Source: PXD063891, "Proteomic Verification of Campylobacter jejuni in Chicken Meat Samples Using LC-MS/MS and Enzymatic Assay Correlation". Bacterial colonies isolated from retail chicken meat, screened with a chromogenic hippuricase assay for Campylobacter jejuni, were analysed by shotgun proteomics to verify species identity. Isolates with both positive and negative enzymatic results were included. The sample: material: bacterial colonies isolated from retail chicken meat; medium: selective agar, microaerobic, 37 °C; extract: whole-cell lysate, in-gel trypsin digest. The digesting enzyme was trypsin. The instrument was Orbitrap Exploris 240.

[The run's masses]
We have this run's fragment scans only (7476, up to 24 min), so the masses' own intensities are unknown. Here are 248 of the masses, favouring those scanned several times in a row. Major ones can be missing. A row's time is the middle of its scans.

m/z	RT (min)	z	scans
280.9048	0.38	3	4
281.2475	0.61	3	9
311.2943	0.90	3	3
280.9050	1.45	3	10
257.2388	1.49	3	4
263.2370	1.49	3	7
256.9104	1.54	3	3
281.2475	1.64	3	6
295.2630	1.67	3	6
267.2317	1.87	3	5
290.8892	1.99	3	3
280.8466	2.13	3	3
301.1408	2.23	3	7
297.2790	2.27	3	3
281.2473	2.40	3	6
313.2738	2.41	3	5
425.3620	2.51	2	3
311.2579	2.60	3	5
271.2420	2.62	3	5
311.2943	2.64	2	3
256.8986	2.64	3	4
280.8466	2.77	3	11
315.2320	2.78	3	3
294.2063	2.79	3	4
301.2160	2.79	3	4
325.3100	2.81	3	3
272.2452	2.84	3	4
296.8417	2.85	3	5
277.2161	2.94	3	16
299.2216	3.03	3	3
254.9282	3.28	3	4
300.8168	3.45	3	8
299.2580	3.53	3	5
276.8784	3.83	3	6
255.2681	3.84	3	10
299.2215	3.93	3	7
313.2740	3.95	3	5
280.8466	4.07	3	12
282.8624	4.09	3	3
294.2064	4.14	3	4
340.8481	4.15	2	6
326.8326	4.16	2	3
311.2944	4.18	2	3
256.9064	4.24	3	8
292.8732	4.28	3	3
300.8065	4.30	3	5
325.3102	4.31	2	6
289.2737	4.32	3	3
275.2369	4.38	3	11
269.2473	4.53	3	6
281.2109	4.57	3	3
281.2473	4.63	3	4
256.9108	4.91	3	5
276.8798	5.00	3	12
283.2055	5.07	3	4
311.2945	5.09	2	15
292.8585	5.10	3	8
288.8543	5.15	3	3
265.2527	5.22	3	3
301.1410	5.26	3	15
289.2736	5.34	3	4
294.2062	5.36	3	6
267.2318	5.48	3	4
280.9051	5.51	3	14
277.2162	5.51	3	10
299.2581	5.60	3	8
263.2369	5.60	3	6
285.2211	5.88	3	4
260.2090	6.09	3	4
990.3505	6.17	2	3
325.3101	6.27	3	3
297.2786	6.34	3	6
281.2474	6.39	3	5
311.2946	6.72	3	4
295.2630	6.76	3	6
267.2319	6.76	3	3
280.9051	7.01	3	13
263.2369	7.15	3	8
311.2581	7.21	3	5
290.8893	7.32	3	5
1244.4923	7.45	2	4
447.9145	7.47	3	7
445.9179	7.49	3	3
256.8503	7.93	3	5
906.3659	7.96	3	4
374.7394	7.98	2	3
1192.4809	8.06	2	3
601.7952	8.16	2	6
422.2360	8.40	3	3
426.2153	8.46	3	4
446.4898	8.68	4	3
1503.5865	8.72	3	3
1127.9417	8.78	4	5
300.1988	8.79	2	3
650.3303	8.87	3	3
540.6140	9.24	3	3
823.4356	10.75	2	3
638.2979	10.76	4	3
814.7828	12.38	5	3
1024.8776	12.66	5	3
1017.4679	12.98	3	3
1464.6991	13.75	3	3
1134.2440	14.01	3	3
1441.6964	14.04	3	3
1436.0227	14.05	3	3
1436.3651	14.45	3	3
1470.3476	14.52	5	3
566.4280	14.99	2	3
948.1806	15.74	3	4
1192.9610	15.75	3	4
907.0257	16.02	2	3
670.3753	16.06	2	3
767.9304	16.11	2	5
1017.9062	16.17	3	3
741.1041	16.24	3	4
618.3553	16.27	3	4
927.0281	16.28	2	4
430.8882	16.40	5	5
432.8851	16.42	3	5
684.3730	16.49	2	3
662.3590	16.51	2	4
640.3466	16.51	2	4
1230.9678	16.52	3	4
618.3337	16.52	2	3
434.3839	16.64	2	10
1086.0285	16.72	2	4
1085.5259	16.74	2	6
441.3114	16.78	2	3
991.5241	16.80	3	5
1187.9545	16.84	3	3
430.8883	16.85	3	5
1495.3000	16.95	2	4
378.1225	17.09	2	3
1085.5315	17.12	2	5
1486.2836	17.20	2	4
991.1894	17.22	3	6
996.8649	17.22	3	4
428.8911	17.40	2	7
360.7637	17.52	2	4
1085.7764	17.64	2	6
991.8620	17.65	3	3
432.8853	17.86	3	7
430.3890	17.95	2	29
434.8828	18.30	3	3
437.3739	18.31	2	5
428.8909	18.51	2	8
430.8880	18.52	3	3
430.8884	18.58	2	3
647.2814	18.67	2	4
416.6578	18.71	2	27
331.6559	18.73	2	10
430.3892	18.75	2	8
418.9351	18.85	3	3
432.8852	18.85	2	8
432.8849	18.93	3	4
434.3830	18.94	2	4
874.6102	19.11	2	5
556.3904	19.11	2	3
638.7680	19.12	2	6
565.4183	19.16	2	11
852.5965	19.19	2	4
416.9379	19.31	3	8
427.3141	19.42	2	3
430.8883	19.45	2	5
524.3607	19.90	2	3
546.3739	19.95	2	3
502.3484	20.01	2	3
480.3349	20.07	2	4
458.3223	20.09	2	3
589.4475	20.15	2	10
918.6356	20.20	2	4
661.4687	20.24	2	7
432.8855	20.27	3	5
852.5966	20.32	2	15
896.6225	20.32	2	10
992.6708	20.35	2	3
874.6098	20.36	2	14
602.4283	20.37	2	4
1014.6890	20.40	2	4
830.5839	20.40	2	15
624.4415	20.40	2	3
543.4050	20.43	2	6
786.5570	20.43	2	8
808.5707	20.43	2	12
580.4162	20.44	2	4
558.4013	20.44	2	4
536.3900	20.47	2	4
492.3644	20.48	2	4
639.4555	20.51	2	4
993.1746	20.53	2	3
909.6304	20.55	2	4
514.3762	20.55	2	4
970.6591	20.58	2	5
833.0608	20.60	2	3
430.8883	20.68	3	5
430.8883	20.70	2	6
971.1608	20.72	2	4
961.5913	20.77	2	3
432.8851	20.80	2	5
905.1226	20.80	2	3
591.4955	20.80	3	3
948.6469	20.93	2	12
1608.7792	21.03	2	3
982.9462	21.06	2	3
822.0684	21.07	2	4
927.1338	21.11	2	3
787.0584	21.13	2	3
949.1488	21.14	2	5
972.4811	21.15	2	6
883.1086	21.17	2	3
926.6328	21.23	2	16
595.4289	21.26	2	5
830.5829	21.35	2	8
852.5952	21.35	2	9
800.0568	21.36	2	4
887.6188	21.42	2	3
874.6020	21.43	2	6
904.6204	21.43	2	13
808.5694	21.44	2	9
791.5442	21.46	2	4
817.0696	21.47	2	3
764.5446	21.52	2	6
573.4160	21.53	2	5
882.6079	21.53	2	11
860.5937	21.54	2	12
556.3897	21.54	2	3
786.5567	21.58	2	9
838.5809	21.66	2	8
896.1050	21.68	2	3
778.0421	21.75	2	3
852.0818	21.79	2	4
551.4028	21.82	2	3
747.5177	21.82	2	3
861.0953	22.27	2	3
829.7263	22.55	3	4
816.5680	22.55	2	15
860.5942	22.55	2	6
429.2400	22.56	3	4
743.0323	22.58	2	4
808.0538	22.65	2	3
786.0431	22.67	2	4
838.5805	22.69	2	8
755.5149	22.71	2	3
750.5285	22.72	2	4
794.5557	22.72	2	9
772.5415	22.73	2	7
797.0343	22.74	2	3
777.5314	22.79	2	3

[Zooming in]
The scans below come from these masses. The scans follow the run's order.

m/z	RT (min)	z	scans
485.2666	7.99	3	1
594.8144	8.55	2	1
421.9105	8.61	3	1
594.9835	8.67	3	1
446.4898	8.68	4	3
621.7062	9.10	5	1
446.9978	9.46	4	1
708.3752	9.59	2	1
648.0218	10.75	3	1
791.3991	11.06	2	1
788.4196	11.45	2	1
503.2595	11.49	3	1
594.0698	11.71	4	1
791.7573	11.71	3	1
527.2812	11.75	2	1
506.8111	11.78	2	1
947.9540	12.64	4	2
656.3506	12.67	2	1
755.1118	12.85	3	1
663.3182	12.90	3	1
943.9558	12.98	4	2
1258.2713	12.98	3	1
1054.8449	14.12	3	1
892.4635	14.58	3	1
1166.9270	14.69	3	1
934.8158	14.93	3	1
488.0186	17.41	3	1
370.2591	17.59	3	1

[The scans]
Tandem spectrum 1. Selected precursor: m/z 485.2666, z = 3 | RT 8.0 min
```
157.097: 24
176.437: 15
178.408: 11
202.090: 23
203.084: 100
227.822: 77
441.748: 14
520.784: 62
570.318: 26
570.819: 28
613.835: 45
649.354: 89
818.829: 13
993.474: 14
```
Explained peaks:
157.10: b2
441.75: y8^2+
520.78: y10^2+
570.32: y11^2+
570.82: y11^2+ isotope
613.84: y12^2+
649.35: y13^2+
Match: GVASVSAPVRGPSNR (confidence 90%)

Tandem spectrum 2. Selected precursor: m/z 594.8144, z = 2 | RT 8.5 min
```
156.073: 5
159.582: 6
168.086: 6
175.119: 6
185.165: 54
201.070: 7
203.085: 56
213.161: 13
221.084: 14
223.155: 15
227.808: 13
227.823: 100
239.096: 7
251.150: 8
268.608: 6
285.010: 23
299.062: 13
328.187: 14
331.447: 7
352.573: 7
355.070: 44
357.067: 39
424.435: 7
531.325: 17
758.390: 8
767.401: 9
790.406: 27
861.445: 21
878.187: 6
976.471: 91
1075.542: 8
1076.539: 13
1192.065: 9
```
Explained peaks:
175.12: y1
185.17: a2
213.16: b2
328.19: b3
531.33: y5
790.41: y8
861.45: y9
976.47: y10
1075.54: y11
Match: IVDAGSDAVVSR (confidence 99%)

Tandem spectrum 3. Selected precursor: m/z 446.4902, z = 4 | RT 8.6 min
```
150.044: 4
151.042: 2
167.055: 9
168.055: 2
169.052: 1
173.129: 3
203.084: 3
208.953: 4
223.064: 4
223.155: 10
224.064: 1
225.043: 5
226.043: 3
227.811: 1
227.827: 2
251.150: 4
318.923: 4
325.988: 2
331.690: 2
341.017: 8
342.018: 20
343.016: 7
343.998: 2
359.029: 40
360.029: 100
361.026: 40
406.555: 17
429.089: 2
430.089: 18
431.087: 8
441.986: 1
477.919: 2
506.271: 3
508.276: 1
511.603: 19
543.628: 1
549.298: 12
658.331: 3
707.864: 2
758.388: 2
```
Explained peaks:
223.16: a2
251.15: b2
331.69: y5^2+
406.56: y10^3+
441.99: parent-H2O^4+
477.92: y12^3+
506.27: y4
508.28: y8-NH3^2+
511.60: y13^3+
549.30: y14^3+
658.33: y11-NH3^2+
707.86: y12-NH3^2+
758.39: y13-NH3^2+
Match: HITVDGQRVDRPSFR (confidence 90%)

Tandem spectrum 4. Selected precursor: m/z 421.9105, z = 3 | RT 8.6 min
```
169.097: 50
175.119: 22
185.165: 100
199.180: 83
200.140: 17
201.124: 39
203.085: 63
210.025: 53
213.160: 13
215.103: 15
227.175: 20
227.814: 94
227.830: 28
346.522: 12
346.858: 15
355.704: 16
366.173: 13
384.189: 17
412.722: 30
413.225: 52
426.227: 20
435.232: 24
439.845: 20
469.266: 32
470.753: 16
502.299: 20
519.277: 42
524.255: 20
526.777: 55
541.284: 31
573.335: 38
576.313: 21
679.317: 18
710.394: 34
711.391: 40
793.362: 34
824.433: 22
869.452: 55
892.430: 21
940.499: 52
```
Explained peaks:
175.12: y1
199.18: a2
227.18: b2
346.52: y10^3+
346.86: y10^3+ isotope
384.19: internal PAGTG
413.23: y3
426.23: y8-H2O^2+
435.23: y8^2+
470.75: y9^2+
519.28: y10^2+
524.26: y4-NH3
541.28: y4
711.39: y6
869.45: y8
940.50: y9
Match: LIPAGTGLQTHR (confidence 99%)

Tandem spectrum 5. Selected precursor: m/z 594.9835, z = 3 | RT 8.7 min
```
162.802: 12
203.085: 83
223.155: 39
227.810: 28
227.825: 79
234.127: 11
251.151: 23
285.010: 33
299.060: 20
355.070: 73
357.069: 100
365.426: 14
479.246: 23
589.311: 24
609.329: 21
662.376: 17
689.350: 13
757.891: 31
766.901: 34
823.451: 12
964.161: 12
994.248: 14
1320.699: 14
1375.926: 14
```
Explained peaks:
223.16: a2
251.15: b2
589.31: parent-NH3^3+
609.33: y10^2+
662.38: y5
757.89: y13-H2O^2+
766.90: y13^2+
823.45: y14^2+
Match: HITVDGQRVDRPSFR (confidence 90%)

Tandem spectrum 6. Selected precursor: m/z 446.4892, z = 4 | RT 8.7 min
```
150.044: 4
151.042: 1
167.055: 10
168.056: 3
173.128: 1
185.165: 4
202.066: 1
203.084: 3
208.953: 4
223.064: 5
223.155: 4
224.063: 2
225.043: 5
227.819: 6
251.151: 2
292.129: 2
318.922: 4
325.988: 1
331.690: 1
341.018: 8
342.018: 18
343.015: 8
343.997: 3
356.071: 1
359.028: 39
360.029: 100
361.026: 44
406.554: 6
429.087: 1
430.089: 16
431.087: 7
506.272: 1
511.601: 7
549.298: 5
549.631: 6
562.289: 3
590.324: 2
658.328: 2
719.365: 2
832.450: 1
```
The same precursor as scan 3 and at about the same time. The peaks in common include scan 3's b2, y4, y5^2+, y10^3+, y13^3+ and y14^3+.
Explained peaks:
223.16: a2
251.15: b2
331.69: y5^2+
406.55: y10^3+
506.27: y4
511.60: y13^3+
549.30: y14^3+
549.63: y14^3+ isotope
658.33: y11-NH3^2+
Match: HITVDGQRVDRPSFR (confidence 90%)

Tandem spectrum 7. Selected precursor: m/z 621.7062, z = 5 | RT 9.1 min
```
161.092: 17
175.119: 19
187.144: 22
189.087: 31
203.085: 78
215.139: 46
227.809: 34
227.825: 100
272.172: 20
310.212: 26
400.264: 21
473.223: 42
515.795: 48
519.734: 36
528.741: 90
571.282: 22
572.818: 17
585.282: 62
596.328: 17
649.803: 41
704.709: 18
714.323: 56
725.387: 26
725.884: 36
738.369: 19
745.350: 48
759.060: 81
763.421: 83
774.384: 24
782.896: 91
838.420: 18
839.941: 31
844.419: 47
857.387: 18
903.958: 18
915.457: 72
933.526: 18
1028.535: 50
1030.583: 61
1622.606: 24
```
Explained peaks:
161.09: a2
175.12: y1
189.09: b2
272.17: y2
400.26: y3
515.80: y9^2+
519.73: b11-H2O^2+
528.74: b11^2+
572.82: y10^2+
585.28: b12^2+
649.80: b13^2+
714.32: b14^2+
725.39: y13^2+
725.88: y13^2+ isotope
763.42: y6
774.38: y21^3+
782.90: y14^2+
903.96: y16^2+
933.53: y8
1030.58: y9
Match: TSKEHSGGGSQLEELN(deam)GFTNPGLPEHKPR (confidence 95%)

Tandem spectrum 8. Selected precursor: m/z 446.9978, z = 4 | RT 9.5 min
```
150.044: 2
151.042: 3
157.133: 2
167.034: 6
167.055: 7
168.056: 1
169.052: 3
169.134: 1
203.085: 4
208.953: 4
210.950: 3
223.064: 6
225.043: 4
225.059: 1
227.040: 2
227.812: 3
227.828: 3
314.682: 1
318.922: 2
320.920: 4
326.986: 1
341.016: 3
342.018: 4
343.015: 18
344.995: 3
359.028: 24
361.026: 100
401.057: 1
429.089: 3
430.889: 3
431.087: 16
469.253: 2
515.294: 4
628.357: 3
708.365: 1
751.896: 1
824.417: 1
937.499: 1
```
Explained peaks: none
Match: unidentified

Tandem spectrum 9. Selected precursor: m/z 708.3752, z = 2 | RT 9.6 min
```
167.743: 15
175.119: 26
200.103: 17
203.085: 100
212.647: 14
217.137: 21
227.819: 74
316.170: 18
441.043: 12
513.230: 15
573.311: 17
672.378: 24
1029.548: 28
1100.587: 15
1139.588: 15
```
Explained peaks:
175.12: y1
200.10: internal AAG
217.14: a2
316.17: b3
573.31: y6
672.38: y7
1029.55: y11
1100.59: y12
Match: MLAAGSNVVGGVNAR (confidence 90%)

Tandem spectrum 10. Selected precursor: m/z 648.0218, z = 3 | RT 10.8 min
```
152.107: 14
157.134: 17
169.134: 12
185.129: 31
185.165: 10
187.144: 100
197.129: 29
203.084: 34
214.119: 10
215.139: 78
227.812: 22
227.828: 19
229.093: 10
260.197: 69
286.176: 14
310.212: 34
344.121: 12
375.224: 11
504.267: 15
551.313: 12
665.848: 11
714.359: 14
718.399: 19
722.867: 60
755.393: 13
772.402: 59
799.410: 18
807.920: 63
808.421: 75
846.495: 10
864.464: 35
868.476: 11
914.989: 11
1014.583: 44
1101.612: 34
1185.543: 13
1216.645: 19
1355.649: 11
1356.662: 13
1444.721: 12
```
Explained peaks:
157.13: internal IA-CO
185.13: internal IA
187.14: a2
197.13: b2-H2O
214.12: internal VN
215.14: b2
229.09: internal NN
260.20: y2
286.18: internal TIA
310.21: b3-H2O
344.12: internal NND
375.22: y3
504.27: y4
551.31: y10^2+
665.85: y12^2+
714.36: y13-NH3^2+
718.40: y6
722.87: y13^2+
772.40: y14^2+
799.41: y15-NH3^2+
807.92: y15^2+
808.42: y15^2+ isotope
846.50: y7
864.46: y16^2+
914.99: y17^2+
1014.58: y9
1101.61: y10
1216.65: y11
1444.72: y13
Match: LTIAVNNDSPAKTIEDLK (confidence 99%)

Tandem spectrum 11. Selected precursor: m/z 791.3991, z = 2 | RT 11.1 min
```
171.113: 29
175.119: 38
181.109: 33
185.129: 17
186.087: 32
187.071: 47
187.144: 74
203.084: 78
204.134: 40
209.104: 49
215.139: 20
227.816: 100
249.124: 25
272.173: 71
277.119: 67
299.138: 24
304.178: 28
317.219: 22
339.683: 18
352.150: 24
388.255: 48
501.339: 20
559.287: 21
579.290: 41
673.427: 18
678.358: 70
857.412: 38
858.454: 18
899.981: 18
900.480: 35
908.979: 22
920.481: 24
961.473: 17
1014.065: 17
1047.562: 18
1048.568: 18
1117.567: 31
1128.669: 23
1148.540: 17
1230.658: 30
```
Explained peaks:
187.07: y2-H2O
352.15: y3
559.29: b11^2+
1117.57: b11
1230.66: b12
Match: GVKQGEYVGQALFEG (confidence 60%)

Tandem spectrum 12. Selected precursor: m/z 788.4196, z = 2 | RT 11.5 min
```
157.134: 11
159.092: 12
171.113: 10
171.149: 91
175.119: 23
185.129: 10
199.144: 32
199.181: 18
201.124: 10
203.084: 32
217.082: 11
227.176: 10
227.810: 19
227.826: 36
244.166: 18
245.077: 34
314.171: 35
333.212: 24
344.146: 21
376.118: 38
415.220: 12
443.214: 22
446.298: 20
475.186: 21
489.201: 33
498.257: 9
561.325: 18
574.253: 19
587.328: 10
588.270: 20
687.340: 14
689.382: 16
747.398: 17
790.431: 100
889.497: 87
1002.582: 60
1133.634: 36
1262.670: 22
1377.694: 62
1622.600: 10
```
Explained peaks:
171.15: a2
199.14: b2
201.12: internal VT
217.08: internal DE-CO
245.08: internal DE
314.17: b3
333.21: y3
344.15: internal VDE
376.12: internal DEM
415.22: a4
443.21: b4
446.30: y4
475.19: internal VDEM
489.20: internal DEML
561.33: y5
574.25: b5
687.34: b6
689.38: y6
790.43: y7
889.50: y8
1002.58: y9
1262.67: y11
1377.69: y12
Match: VVDEMLVTQDLSVK (confidence 99%)

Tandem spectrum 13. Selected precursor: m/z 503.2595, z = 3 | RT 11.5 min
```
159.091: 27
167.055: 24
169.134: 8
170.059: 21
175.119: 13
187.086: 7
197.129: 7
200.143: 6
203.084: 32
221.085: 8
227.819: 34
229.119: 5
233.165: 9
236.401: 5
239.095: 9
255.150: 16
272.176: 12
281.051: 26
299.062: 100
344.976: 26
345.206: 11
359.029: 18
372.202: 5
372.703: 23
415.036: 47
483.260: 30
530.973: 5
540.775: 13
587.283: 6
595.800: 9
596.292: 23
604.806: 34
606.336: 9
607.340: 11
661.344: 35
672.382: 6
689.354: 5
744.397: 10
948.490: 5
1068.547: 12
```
Explained peaks:
159.09: immonium W
175.12: y1
272.18: a2
345.21: y6^2+
483.26: y8^2+
540.78: y9^2+
595.80: y10-H2O^2+
596.29: y10-NH3^2+
604.81: y10^2+
661.34: y11^2+
672.38: y6-NH3
948.49: y8-NH3
Match: WLQDFESALSRR (confidence 99%)

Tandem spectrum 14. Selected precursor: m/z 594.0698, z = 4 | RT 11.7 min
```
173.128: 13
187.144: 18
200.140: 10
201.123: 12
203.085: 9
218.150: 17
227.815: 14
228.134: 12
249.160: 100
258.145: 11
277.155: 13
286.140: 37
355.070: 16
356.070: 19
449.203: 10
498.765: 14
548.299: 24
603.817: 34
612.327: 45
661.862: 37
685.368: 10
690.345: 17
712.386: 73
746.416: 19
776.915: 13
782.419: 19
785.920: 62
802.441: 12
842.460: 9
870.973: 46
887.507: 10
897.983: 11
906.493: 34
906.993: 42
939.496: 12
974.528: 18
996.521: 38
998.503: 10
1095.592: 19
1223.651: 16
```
Explained peaks:
200.14: y2-H2O
201.12: y2-NH3
218.15: y2
228.13: internal VQ
249.16: a2
277.16: b2
286.14: internal IDG
449.20: b4
498.77: y9^2+
548.30: y10^2+
603.82: y11-NH3^2+
612.33: y11^2+
661.86: y12^2+
690.35: b7
712.39: y13^2+
776.92: y14-H2O^2+
785.92: y14^2+
802.44: y7
842.46: y15^2+
870.97: y16^2+
897.98: y17-NH3^2+
906.49: y17^2+
906.99: y17^2+ isotope
939.50: y8
996.52: y9
1095.59: y10
1223.65: y11
Match: YIDGLAGLFTVQVGHGREEIAK (confidence 70%); else YLDGLAGLFTVQVGHGREEIAK (confidence 30%)
Mass alone cannot separate the I and L versions.

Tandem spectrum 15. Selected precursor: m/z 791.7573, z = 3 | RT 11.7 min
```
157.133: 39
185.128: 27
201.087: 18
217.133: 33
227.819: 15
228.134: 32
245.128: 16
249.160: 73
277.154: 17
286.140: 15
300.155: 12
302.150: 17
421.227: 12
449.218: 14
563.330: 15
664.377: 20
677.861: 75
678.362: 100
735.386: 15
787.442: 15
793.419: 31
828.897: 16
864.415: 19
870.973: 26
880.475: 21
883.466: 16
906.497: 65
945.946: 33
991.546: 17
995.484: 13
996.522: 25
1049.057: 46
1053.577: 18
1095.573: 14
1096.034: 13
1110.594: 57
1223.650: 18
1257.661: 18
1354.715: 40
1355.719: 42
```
Explained peaks:
249.16: a2
277.15: b2
286.14: internal IDG
870.97: y16^2+
906.50: y17^2+
991.55: y19^2+
996.52: y9
1049.06: y20^2+
1223.65: y11
Match: YIDGLAGLFTVQVGHGREEIAK (confidence 60%); else YLDGLAGLFTVQVGHGREEIAK (confidence 25%)
Mass alone cannot separate the I and L versions.

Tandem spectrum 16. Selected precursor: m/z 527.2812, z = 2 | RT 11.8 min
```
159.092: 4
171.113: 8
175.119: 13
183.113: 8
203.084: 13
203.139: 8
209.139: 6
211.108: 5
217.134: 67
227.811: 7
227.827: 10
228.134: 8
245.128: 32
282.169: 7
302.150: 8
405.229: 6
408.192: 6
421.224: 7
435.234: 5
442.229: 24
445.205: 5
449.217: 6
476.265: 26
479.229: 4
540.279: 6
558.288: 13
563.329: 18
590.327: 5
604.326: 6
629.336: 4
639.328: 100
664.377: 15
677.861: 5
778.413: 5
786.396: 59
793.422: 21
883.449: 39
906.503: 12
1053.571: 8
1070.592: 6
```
Explained peaks:
171.11: b2
175.12: y1
217.13: internal PF-CO
245.13: internal PF
302.15: internal AVM
405.23: y3
408.19: internal PFY
442.23: y7^2+
476.27: y4
479.23: internal PFYA
639.33: y5
786.40: y6
883.45: y7
Match: GLPFYAVMR (confidence 50%); else GIPFYAVMR (confidence 50%)
Mass alone cannot separate the I and L versions.

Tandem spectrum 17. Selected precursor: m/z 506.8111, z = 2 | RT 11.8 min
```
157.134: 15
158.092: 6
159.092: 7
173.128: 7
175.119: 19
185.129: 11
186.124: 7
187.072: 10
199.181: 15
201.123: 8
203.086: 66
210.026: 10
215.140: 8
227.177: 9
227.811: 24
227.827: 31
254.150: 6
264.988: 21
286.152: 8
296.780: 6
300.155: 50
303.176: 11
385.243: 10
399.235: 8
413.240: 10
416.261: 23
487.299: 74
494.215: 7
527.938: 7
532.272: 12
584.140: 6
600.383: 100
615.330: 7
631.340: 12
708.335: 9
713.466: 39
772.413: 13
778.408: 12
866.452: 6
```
Explained peaks:
157.13: internal IA-CO
158.09: y1-NH3
175.12: y1
185.13: internal IA
187.07: b2
199.18: internal LL-CO
227.18: internal LL
286.15: y3-NH3
300.16: b3
303.18: y3
385.24: a4
399.24: y4-NH3
413.24: b4
416.26: y4
487.30: y5
600.38: y6
713.47: y7
Match: ADLLIAIGAR (confidence 99%)

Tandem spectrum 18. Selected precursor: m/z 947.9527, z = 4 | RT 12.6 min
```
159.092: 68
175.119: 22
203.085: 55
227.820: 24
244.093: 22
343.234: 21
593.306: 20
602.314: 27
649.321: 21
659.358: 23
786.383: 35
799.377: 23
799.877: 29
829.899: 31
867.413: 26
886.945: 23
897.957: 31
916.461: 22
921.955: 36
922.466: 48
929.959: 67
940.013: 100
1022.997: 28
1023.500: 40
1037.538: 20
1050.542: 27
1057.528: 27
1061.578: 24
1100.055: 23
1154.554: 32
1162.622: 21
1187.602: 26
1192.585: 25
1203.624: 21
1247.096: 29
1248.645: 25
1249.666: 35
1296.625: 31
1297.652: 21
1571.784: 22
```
Explained peaks:
159.09: immonium W
175.12: y1
786.38: y14^2+
799.38: b14^2+
799.88: b14^2+ isotope
829.90: y15^2+
897.96: y17-CH4SO^2+
922.47: y8
929.96: y17^2+
1023.00: y18^2+
1023.50: y18^2+ isotope
1037.54: b10
1050.54: y9
1187.60: y10
1247.10: y21^2+
1296.63: b12
1571.78: y14
Match: LPDSGLRSPNMQWDFWSLSPESAHQVAYLM(ox)GPR (confidence 90%)

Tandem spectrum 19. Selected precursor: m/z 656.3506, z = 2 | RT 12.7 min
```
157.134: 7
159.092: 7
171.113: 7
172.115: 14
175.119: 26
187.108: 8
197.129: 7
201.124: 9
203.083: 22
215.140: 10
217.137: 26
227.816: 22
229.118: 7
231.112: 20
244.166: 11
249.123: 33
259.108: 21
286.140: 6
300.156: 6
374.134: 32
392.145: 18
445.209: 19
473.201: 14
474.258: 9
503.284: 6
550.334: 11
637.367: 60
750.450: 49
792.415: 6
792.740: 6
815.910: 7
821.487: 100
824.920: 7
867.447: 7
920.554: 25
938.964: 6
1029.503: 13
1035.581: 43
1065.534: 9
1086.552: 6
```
Explained peaks:
171.11: internal VA
175.12: y1
201.12: internal IS
249.12: a2
259.11: b2-H2O
286.14: internal DVA
374.13: b3-H2O
392.15: b3
473.20: b4-H2O
550.33: y4
637.37: y5
750.45: y6
821.49: y7
920.55: y8
1035.58: y9
Match: EFDVAISYLVR (confidence 99%)

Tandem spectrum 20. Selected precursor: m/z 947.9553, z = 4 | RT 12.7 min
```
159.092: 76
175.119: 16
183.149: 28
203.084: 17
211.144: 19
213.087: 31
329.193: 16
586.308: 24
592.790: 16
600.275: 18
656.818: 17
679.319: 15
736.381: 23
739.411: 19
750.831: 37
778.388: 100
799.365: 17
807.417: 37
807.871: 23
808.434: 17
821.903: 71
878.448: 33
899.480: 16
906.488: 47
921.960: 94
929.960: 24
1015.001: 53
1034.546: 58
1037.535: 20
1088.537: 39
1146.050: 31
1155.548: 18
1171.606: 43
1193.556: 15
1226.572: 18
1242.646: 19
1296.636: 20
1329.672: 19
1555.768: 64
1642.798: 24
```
Explained peaks:
159.09: immonium W
175.12: y1
183.15: a2
211.14: b2
213.09: internal PD
329.19: y3
586.31: y10^2+
592.79: b11^2+
656.82: b12^2+
736.38: y6
739.41: b7
778.39: y14^2+
807.42: y7
808.43: b8-H2O
821.90: y15^2+
878.45: y16^2+
906.49: y8
921.96: y17^2+
1015.00: y18^2+
1034.55: y9
1037.54: b10
1088.54: y19^2+
1146.05: y20^2+
1171.61: y10
1193.56: y31^3+
1242.65: y11
1329.67: y12
1555.77: y14
1642.80: y15
Match: LPDSGLRSPNM(ox)QWDFWSLSPESAHQVAYLMGPR (confidence 99%)

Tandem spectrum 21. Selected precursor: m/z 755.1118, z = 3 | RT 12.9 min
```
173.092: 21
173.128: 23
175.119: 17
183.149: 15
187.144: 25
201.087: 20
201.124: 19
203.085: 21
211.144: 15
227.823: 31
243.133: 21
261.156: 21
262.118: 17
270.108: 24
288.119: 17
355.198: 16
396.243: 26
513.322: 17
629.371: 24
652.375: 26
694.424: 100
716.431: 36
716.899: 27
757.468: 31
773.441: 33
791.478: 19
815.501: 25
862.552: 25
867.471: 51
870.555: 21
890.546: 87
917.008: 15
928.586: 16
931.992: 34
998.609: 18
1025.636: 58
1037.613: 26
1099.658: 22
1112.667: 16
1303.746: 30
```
Explained peaks:
173.13: internal VT-CO
175.12: b3-H2O^2+
183.15: internal PI-CO
201.12: internal VT
211.14: internal PI
261.16: y2
262.12: internal FN
396.24: b7^2+
513.32: y9^2+
694.42: b6
716.43: y6
791.48: b7
815.50: y7
862.55: a8
890.55: b8
928.59: y8
1025.64: y9
1037.61: b9
1112.67: y10
Match: RPIVIDPVFNSPLVTQLINK (confidence 99%)

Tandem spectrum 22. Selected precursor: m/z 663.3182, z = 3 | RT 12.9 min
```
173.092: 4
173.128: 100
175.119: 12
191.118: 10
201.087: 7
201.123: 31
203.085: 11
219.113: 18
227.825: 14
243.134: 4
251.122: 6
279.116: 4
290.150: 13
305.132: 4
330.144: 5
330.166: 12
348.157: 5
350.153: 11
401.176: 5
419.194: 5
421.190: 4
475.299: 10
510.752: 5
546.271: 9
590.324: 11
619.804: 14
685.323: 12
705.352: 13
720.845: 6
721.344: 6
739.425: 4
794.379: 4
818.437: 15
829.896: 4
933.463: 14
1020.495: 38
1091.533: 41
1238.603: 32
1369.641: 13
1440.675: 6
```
Explained peaks:
173.09: internal AT
173.13: a2
175.12: y1
191.12: internal AF-CO
201.09: internal EA
201.12: b2
203.09: internal AM
219.11: internal AF
243.13: internal LE
251.12: internal MF-CO
279.12: internal MF
290.15: internal AFA
330.14: internal EAF-H2O
330.17: b3
348.16: internal EAF
350.15: internal FAM
419.19: internal EAFA
421.19: internal AFAM
475.30: y4
510.75: y9^2+
546.27: y10^2+
590.32: y5
619.80: y11^2+
685.32: y12^2+
705.35: y6
720.85: y13^2+
721.34: y13^2+ isotope
794.38: y14^2+
818.44: y7
829.90: y15^2+
933.46: y8
1020.50: y9
1091.53: y10
1238.60: y11
1369.64: y12
1440.68: y13
Match: SLEAFAMFASDLDDATKR (confidence 99%)

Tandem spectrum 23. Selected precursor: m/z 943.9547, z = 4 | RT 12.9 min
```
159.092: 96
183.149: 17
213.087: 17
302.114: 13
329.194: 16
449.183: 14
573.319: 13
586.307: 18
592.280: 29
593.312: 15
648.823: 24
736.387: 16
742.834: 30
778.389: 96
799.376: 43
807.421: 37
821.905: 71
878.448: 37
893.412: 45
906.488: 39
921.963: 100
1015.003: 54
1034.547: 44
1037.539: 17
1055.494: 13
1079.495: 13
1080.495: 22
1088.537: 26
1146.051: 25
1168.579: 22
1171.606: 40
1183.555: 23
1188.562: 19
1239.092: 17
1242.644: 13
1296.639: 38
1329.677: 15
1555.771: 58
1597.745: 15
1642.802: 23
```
Relative to scan 18, the neutral mass is about 15.99 Da lighter. Recurring here: that scan's b10, b12 and b14^2+. Shifted by that mass, divided by the ion's charge: scan 18's y8 to 906.49, y9 to 1034.55, y10 to 1171.61, y14 to 1555.77, y14^2+ to 778.39.
Explained peaks:
159.09: immonium W
183.15: a2
213.09: internal PD
302.11: internal WD
329.19: y3
449.18: internal WDF
573.32: y5
586.31: y10^2+
648.82: b12^2+
736.39: y6
778.39: y14^2+
799.38: b14^2+
807.42: y7
821.91: y15^2+
878.45: y16^2+
906.49: y8
921.96: y17^2+
1015.00: y18^2+
1034.55: y9
1037.54: b10
1088.54: y19^2+
1146.05: y20^2+
1168.58: b11
1171.61: y10
1239.09: y21^2+
1242.64: y11
1296.64: b12
1329.68: y12
1555.77: y14
1597.75: b14
1642.80: y15
Match: LPDSGLRSPNMQWDFWSLSPESAHQVAYLMGPR (confidence 99%)

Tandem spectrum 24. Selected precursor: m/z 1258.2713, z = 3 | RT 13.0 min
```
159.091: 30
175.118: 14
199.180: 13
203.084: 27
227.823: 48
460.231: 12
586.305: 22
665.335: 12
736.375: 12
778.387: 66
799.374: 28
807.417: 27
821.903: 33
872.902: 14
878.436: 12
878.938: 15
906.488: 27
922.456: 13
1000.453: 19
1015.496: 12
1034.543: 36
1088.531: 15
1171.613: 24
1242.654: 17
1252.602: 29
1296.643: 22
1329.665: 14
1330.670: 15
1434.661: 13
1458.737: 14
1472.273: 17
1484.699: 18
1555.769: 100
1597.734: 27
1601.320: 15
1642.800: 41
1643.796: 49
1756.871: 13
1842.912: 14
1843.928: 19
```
The same neutral mass as scan 23, at another charge and at about the same time. The peaks in common include that scan's y11, y12, y14, y14^2+, y15, y15^2+, y16^2+ and y19^2+.
Explained peaks:
159.09: immonium W
175.12: y1
460.23: y4
586.31: y10^2+
665.34: y12^2+
736.38: y6
778.39: y14^2+
799.37: b14^2+
807.42: y7
821.90: y15^2+
872.90: b15^2+
878.44: y16^2+
878.94: y16^2+ isotope
906.49: y8
1000.45: b17-H2O^2+
1034.54: y9
1088.53: y19^2+
1171.61: y10
1242.65: y11
1252.60: parent-NH3^3+
1296.64: b12
1329.67: y12
1330.67: y12 isotope
1458.74: y13
1555.77: y14
1597.73: b14
1642.80: y15
1643.80: y28-NH3^2+
1842.91: y17
1843.93: y17 isotope
Match: LPDSGLRSPNMQWDFWSLSPESAHQVAYLMGPR (confidence 99%)

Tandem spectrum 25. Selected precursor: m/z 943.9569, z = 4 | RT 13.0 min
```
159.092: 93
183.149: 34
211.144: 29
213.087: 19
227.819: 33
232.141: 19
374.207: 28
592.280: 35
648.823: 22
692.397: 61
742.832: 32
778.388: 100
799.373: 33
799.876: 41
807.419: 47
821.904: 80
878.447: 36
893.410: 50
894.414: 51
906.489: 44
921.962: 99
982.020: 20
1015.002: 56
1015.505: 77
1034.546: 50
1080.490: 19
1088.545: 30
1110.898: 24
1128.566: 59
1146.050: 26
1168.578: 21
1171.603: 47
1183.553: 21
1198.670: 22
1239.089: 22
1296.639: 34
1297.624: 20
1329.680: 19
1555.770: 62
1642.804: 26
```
Same neutral mass as scan 24, at another charge and at about the same time. The peaks in common include that scan's y10, y12, y14, y14^2+, y15, y15^2+, y16^2+ and y19^2+.
Explained peaks:
159.09: immonium W
183.15: a2
211.14: b2
213.09: internal PD
648.82: b12^2+
778.39: y14^2+
799.37: b14^2+
799.88: b14^2+ isotope
807.42: y7
821.90: y15^2+
878.45: y16^2+
906.49: y8
921.96: y17^2+
1015.00: y18^2+
1015.51: y18^2+ isotope
1034.55: y9
1088.55: y19^2+
1146.05: y20^2+
1168.58: b11
1171.60: y10
1239.09: y21^2+
1296.64: b12
1329.68: y12
1555.77: y14
1642.80: y15
Match: LPDSGLRSPNMQWDFWSLSPESAHQVAYLMGPR (confidence 90%)

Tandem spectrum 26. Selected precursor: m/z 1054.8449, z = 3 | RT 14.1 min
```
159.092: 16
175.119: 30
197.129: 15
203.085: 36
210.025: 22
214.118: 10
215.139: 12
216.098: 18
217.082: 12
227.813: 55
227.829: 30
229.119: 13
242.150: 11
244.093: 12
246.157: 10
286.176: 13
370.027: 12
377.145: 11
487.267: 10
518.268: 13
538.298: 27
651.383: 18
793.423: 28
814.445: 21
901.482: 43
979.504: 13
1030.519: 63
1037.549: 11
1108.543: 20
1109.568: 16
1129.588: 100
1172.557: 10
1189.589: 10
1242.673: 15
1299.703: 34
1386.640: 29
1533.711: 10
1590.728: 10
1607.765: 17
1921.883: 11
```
Explained peaks:
159.09: immonium W
175.12: y1
216.10: b2
217.08: internal DT
229.12: internal LD
242.15: internal QI
377.15: internal DFGG
538.30: y4
651.38: y5
793.42: b7
814.45: y6
901.48: y7
979.50: b8
1030.52: y8
1108.54: b9
1129.59: y9
1242.67: y10
1299.70: y11
1386.64: b11
1533.71: b12
1590.73: b13
Match: SQILDHVWEYDFGGDTGIVESYISYLR (confidence 99%)

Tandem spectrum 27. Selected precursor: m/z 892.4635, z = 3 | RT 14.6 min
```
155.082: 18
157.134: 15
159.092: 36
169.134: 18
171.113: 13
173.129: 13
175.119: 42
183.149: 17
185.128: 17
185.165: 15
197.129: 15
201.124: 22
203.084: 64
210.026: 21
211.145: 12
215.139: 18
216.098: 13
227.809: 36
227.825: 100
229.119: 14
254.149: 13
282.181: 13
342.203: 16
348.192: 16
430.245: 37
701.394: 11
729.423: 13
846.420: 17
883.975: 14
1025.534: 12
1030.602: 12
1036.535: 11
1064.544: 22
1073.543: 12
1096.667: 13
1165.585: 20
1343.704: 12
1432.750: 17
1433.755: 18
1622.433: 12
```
Explained peaks:
157.13: a2
159.09: immonium W
175.12: y1
185.13: b2
216.10: internal TGG
254.15: internal VPG
342.20: internal VEL
348.19: b3
1064.54: y10
1165.59: y11
1432.75: y14
1433.76: y14 isotope
Match: LAYVPGDVELWPGLTGGEAIDLFSR (confidence 80%)

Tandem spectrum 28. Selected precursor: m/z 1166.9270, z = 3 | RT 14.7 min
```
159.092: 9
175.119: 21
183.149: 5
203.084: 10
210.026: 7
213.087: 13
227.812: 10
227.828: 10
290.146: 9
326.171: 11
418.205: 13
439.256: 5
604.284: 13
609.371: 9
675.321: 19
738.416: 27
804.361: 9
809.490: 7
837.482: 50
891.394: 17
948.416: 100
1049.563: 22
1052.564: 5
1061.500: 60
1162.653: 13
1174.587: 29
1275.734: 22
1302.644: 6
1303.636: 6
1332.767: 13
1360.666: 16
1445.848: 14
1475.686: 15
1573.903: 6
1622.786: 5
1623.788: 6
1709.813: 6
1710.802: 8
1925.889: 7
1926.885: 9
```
Explained peaks:
159.09: immonium W
175.12: y1
213.09: internal PD
290.15: y2
326.17: internal EVP
418.21: y3
439.26: internal PLEV
604.28: y4
609.37: b5
675.32: y5
738.42: b6
804.36: y6
809.49: a7
837.48: b7
891.39: y7
948.42: y8
1049.56: b9
1061.50: y9
1162.65: b10
1174.59: y10
1275.73: b11
1332.77: b12
1360.67: y11
1445.85: b13
1475.69: y12
1573.90: b14
1925.89: y16
1926.89: y16 isotope
Match: IREPLEVPDLLGLQTDSFDWLIGSEAWQDR (confidence 99%)

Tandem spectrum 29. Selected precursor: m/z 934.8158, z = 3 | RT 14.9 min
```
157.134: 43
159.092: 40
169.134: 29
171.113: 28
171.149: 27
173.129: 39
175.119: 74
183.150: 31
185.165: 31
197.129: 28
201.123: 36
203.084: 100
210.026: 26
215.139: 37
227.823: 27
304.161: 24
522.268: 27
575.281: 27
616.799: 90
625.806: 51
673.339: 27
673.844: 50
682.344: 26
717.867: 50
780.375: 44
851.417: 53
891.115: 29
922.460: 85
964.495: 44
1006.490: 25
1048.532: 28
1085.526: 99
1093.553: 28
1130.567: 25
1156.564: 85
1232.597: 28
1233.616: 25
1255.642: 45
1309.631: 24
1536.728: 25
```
Explained peaks:
171.11: internal VA
175.12: y1
197.13: internal TL-H2O
215.14: internal TL
304.16: y2
522.27: y4
575.28: b12^2+
616.80: b13-H2O^2+
625.81: b13^2+
673.34: b14-H2O^2+
682.34: b14^2+
717.87: b15^2+
922.46: y8
1085.53: y9
1156.56: y10
1232.60: b13-H2O
1255.64: y11
Match: PDSHLLASADAATLALVAYGELTAFER (confidence 90%)

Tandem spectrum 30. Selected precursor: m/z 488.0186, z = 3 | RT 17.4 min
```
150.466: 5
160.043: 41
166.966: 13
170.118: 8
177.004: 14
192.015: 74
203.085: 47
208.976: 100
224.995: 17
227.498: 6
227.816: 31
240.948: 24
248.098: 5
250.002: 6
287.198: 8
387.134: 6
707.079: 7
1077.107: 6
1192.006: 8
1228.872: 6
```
Explained peaks: none
Match: no confident match

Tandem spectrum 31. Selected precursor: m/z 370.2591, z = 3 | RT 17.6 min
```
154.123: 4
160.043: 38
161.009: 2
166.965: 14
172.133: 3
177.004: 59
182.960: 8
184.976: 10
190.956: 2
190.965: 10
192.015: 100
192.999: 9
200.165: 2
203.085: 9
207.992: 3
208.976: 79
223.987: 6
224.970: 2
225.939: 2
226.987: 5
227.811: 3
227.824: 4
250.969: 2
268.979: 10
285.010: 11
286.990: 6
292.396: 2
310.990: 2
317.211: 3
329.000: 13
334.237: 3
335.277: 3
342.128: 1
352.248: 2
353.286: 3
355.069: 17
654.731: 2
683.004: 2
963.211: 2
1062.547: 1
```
Explained peaks: none
Match: no confident match

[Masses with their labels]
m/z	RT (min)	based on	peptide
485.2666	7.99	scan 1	GVASVSAPVRGPSNR
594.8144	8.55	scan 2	IVDAGSDAVVSR
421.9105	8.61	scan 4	LIPAGTGLQTHR
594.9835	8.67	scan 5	HITVDGQRVDRPSFR
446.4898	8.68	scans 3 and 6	HITVDGQRVDRPSFR
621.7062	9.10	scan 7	TSKEHSGGGSQLEELN(deam)GFTNPGLPEHKPR
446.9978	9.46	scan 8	unknown
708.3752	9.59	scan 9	MLAAGSNVVGGVNAR
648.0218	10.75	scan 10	LTIAVNNDSPAKTIEDLK
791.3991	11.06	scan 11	GVKQGEYVGQALFEG (uncertain)
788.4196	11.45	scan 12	VVDEMLVTQDLSVK
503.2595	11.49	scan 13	WLQDFESALSRR
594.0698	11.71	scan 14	YIDGLAGLFTVQVGHGREEIAK (I or L uncertain)
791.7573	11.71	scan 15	YIDGLAGLFTVQVGHGREEIAK (I or L uncertain)
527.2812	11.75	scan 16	GLPFYAVMR (I or L uncertain)
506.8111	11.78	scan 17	ADLLIAIGAR
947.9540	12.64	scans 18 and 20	LPDSGLRSPNM(ox)QWDFWSLSPESAHQVAYLMGPR
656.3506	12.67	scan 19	EFDVAISYLVR
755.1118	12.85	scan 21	RPIVIDPVFNSPLVTQLINK
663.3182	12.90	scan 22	SLEAFAMFASDLDDATKR
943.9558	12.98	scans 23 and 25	LPDSGLRSPNMQWDFWSLSPESAHQVAYLMGPR
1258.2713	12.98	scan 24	LPDSGLRSPNMQWDFWSLSPESAHQVAYLMGPR
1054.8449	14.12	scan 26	SQILDHVWEYDFGGDTGIVESYISYLR
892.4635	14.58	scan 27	LAYVPGDVELWPGLTGGEAIDLFSR (uncertain)
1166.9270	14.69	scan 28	IREPLEVPDLLGLQTDSFDWLIGSEAWQDR
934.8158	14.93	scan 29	PDSHLLASADAATLALVAYGELTAFER
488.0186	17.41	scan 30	unknown
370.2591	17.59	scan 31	unknown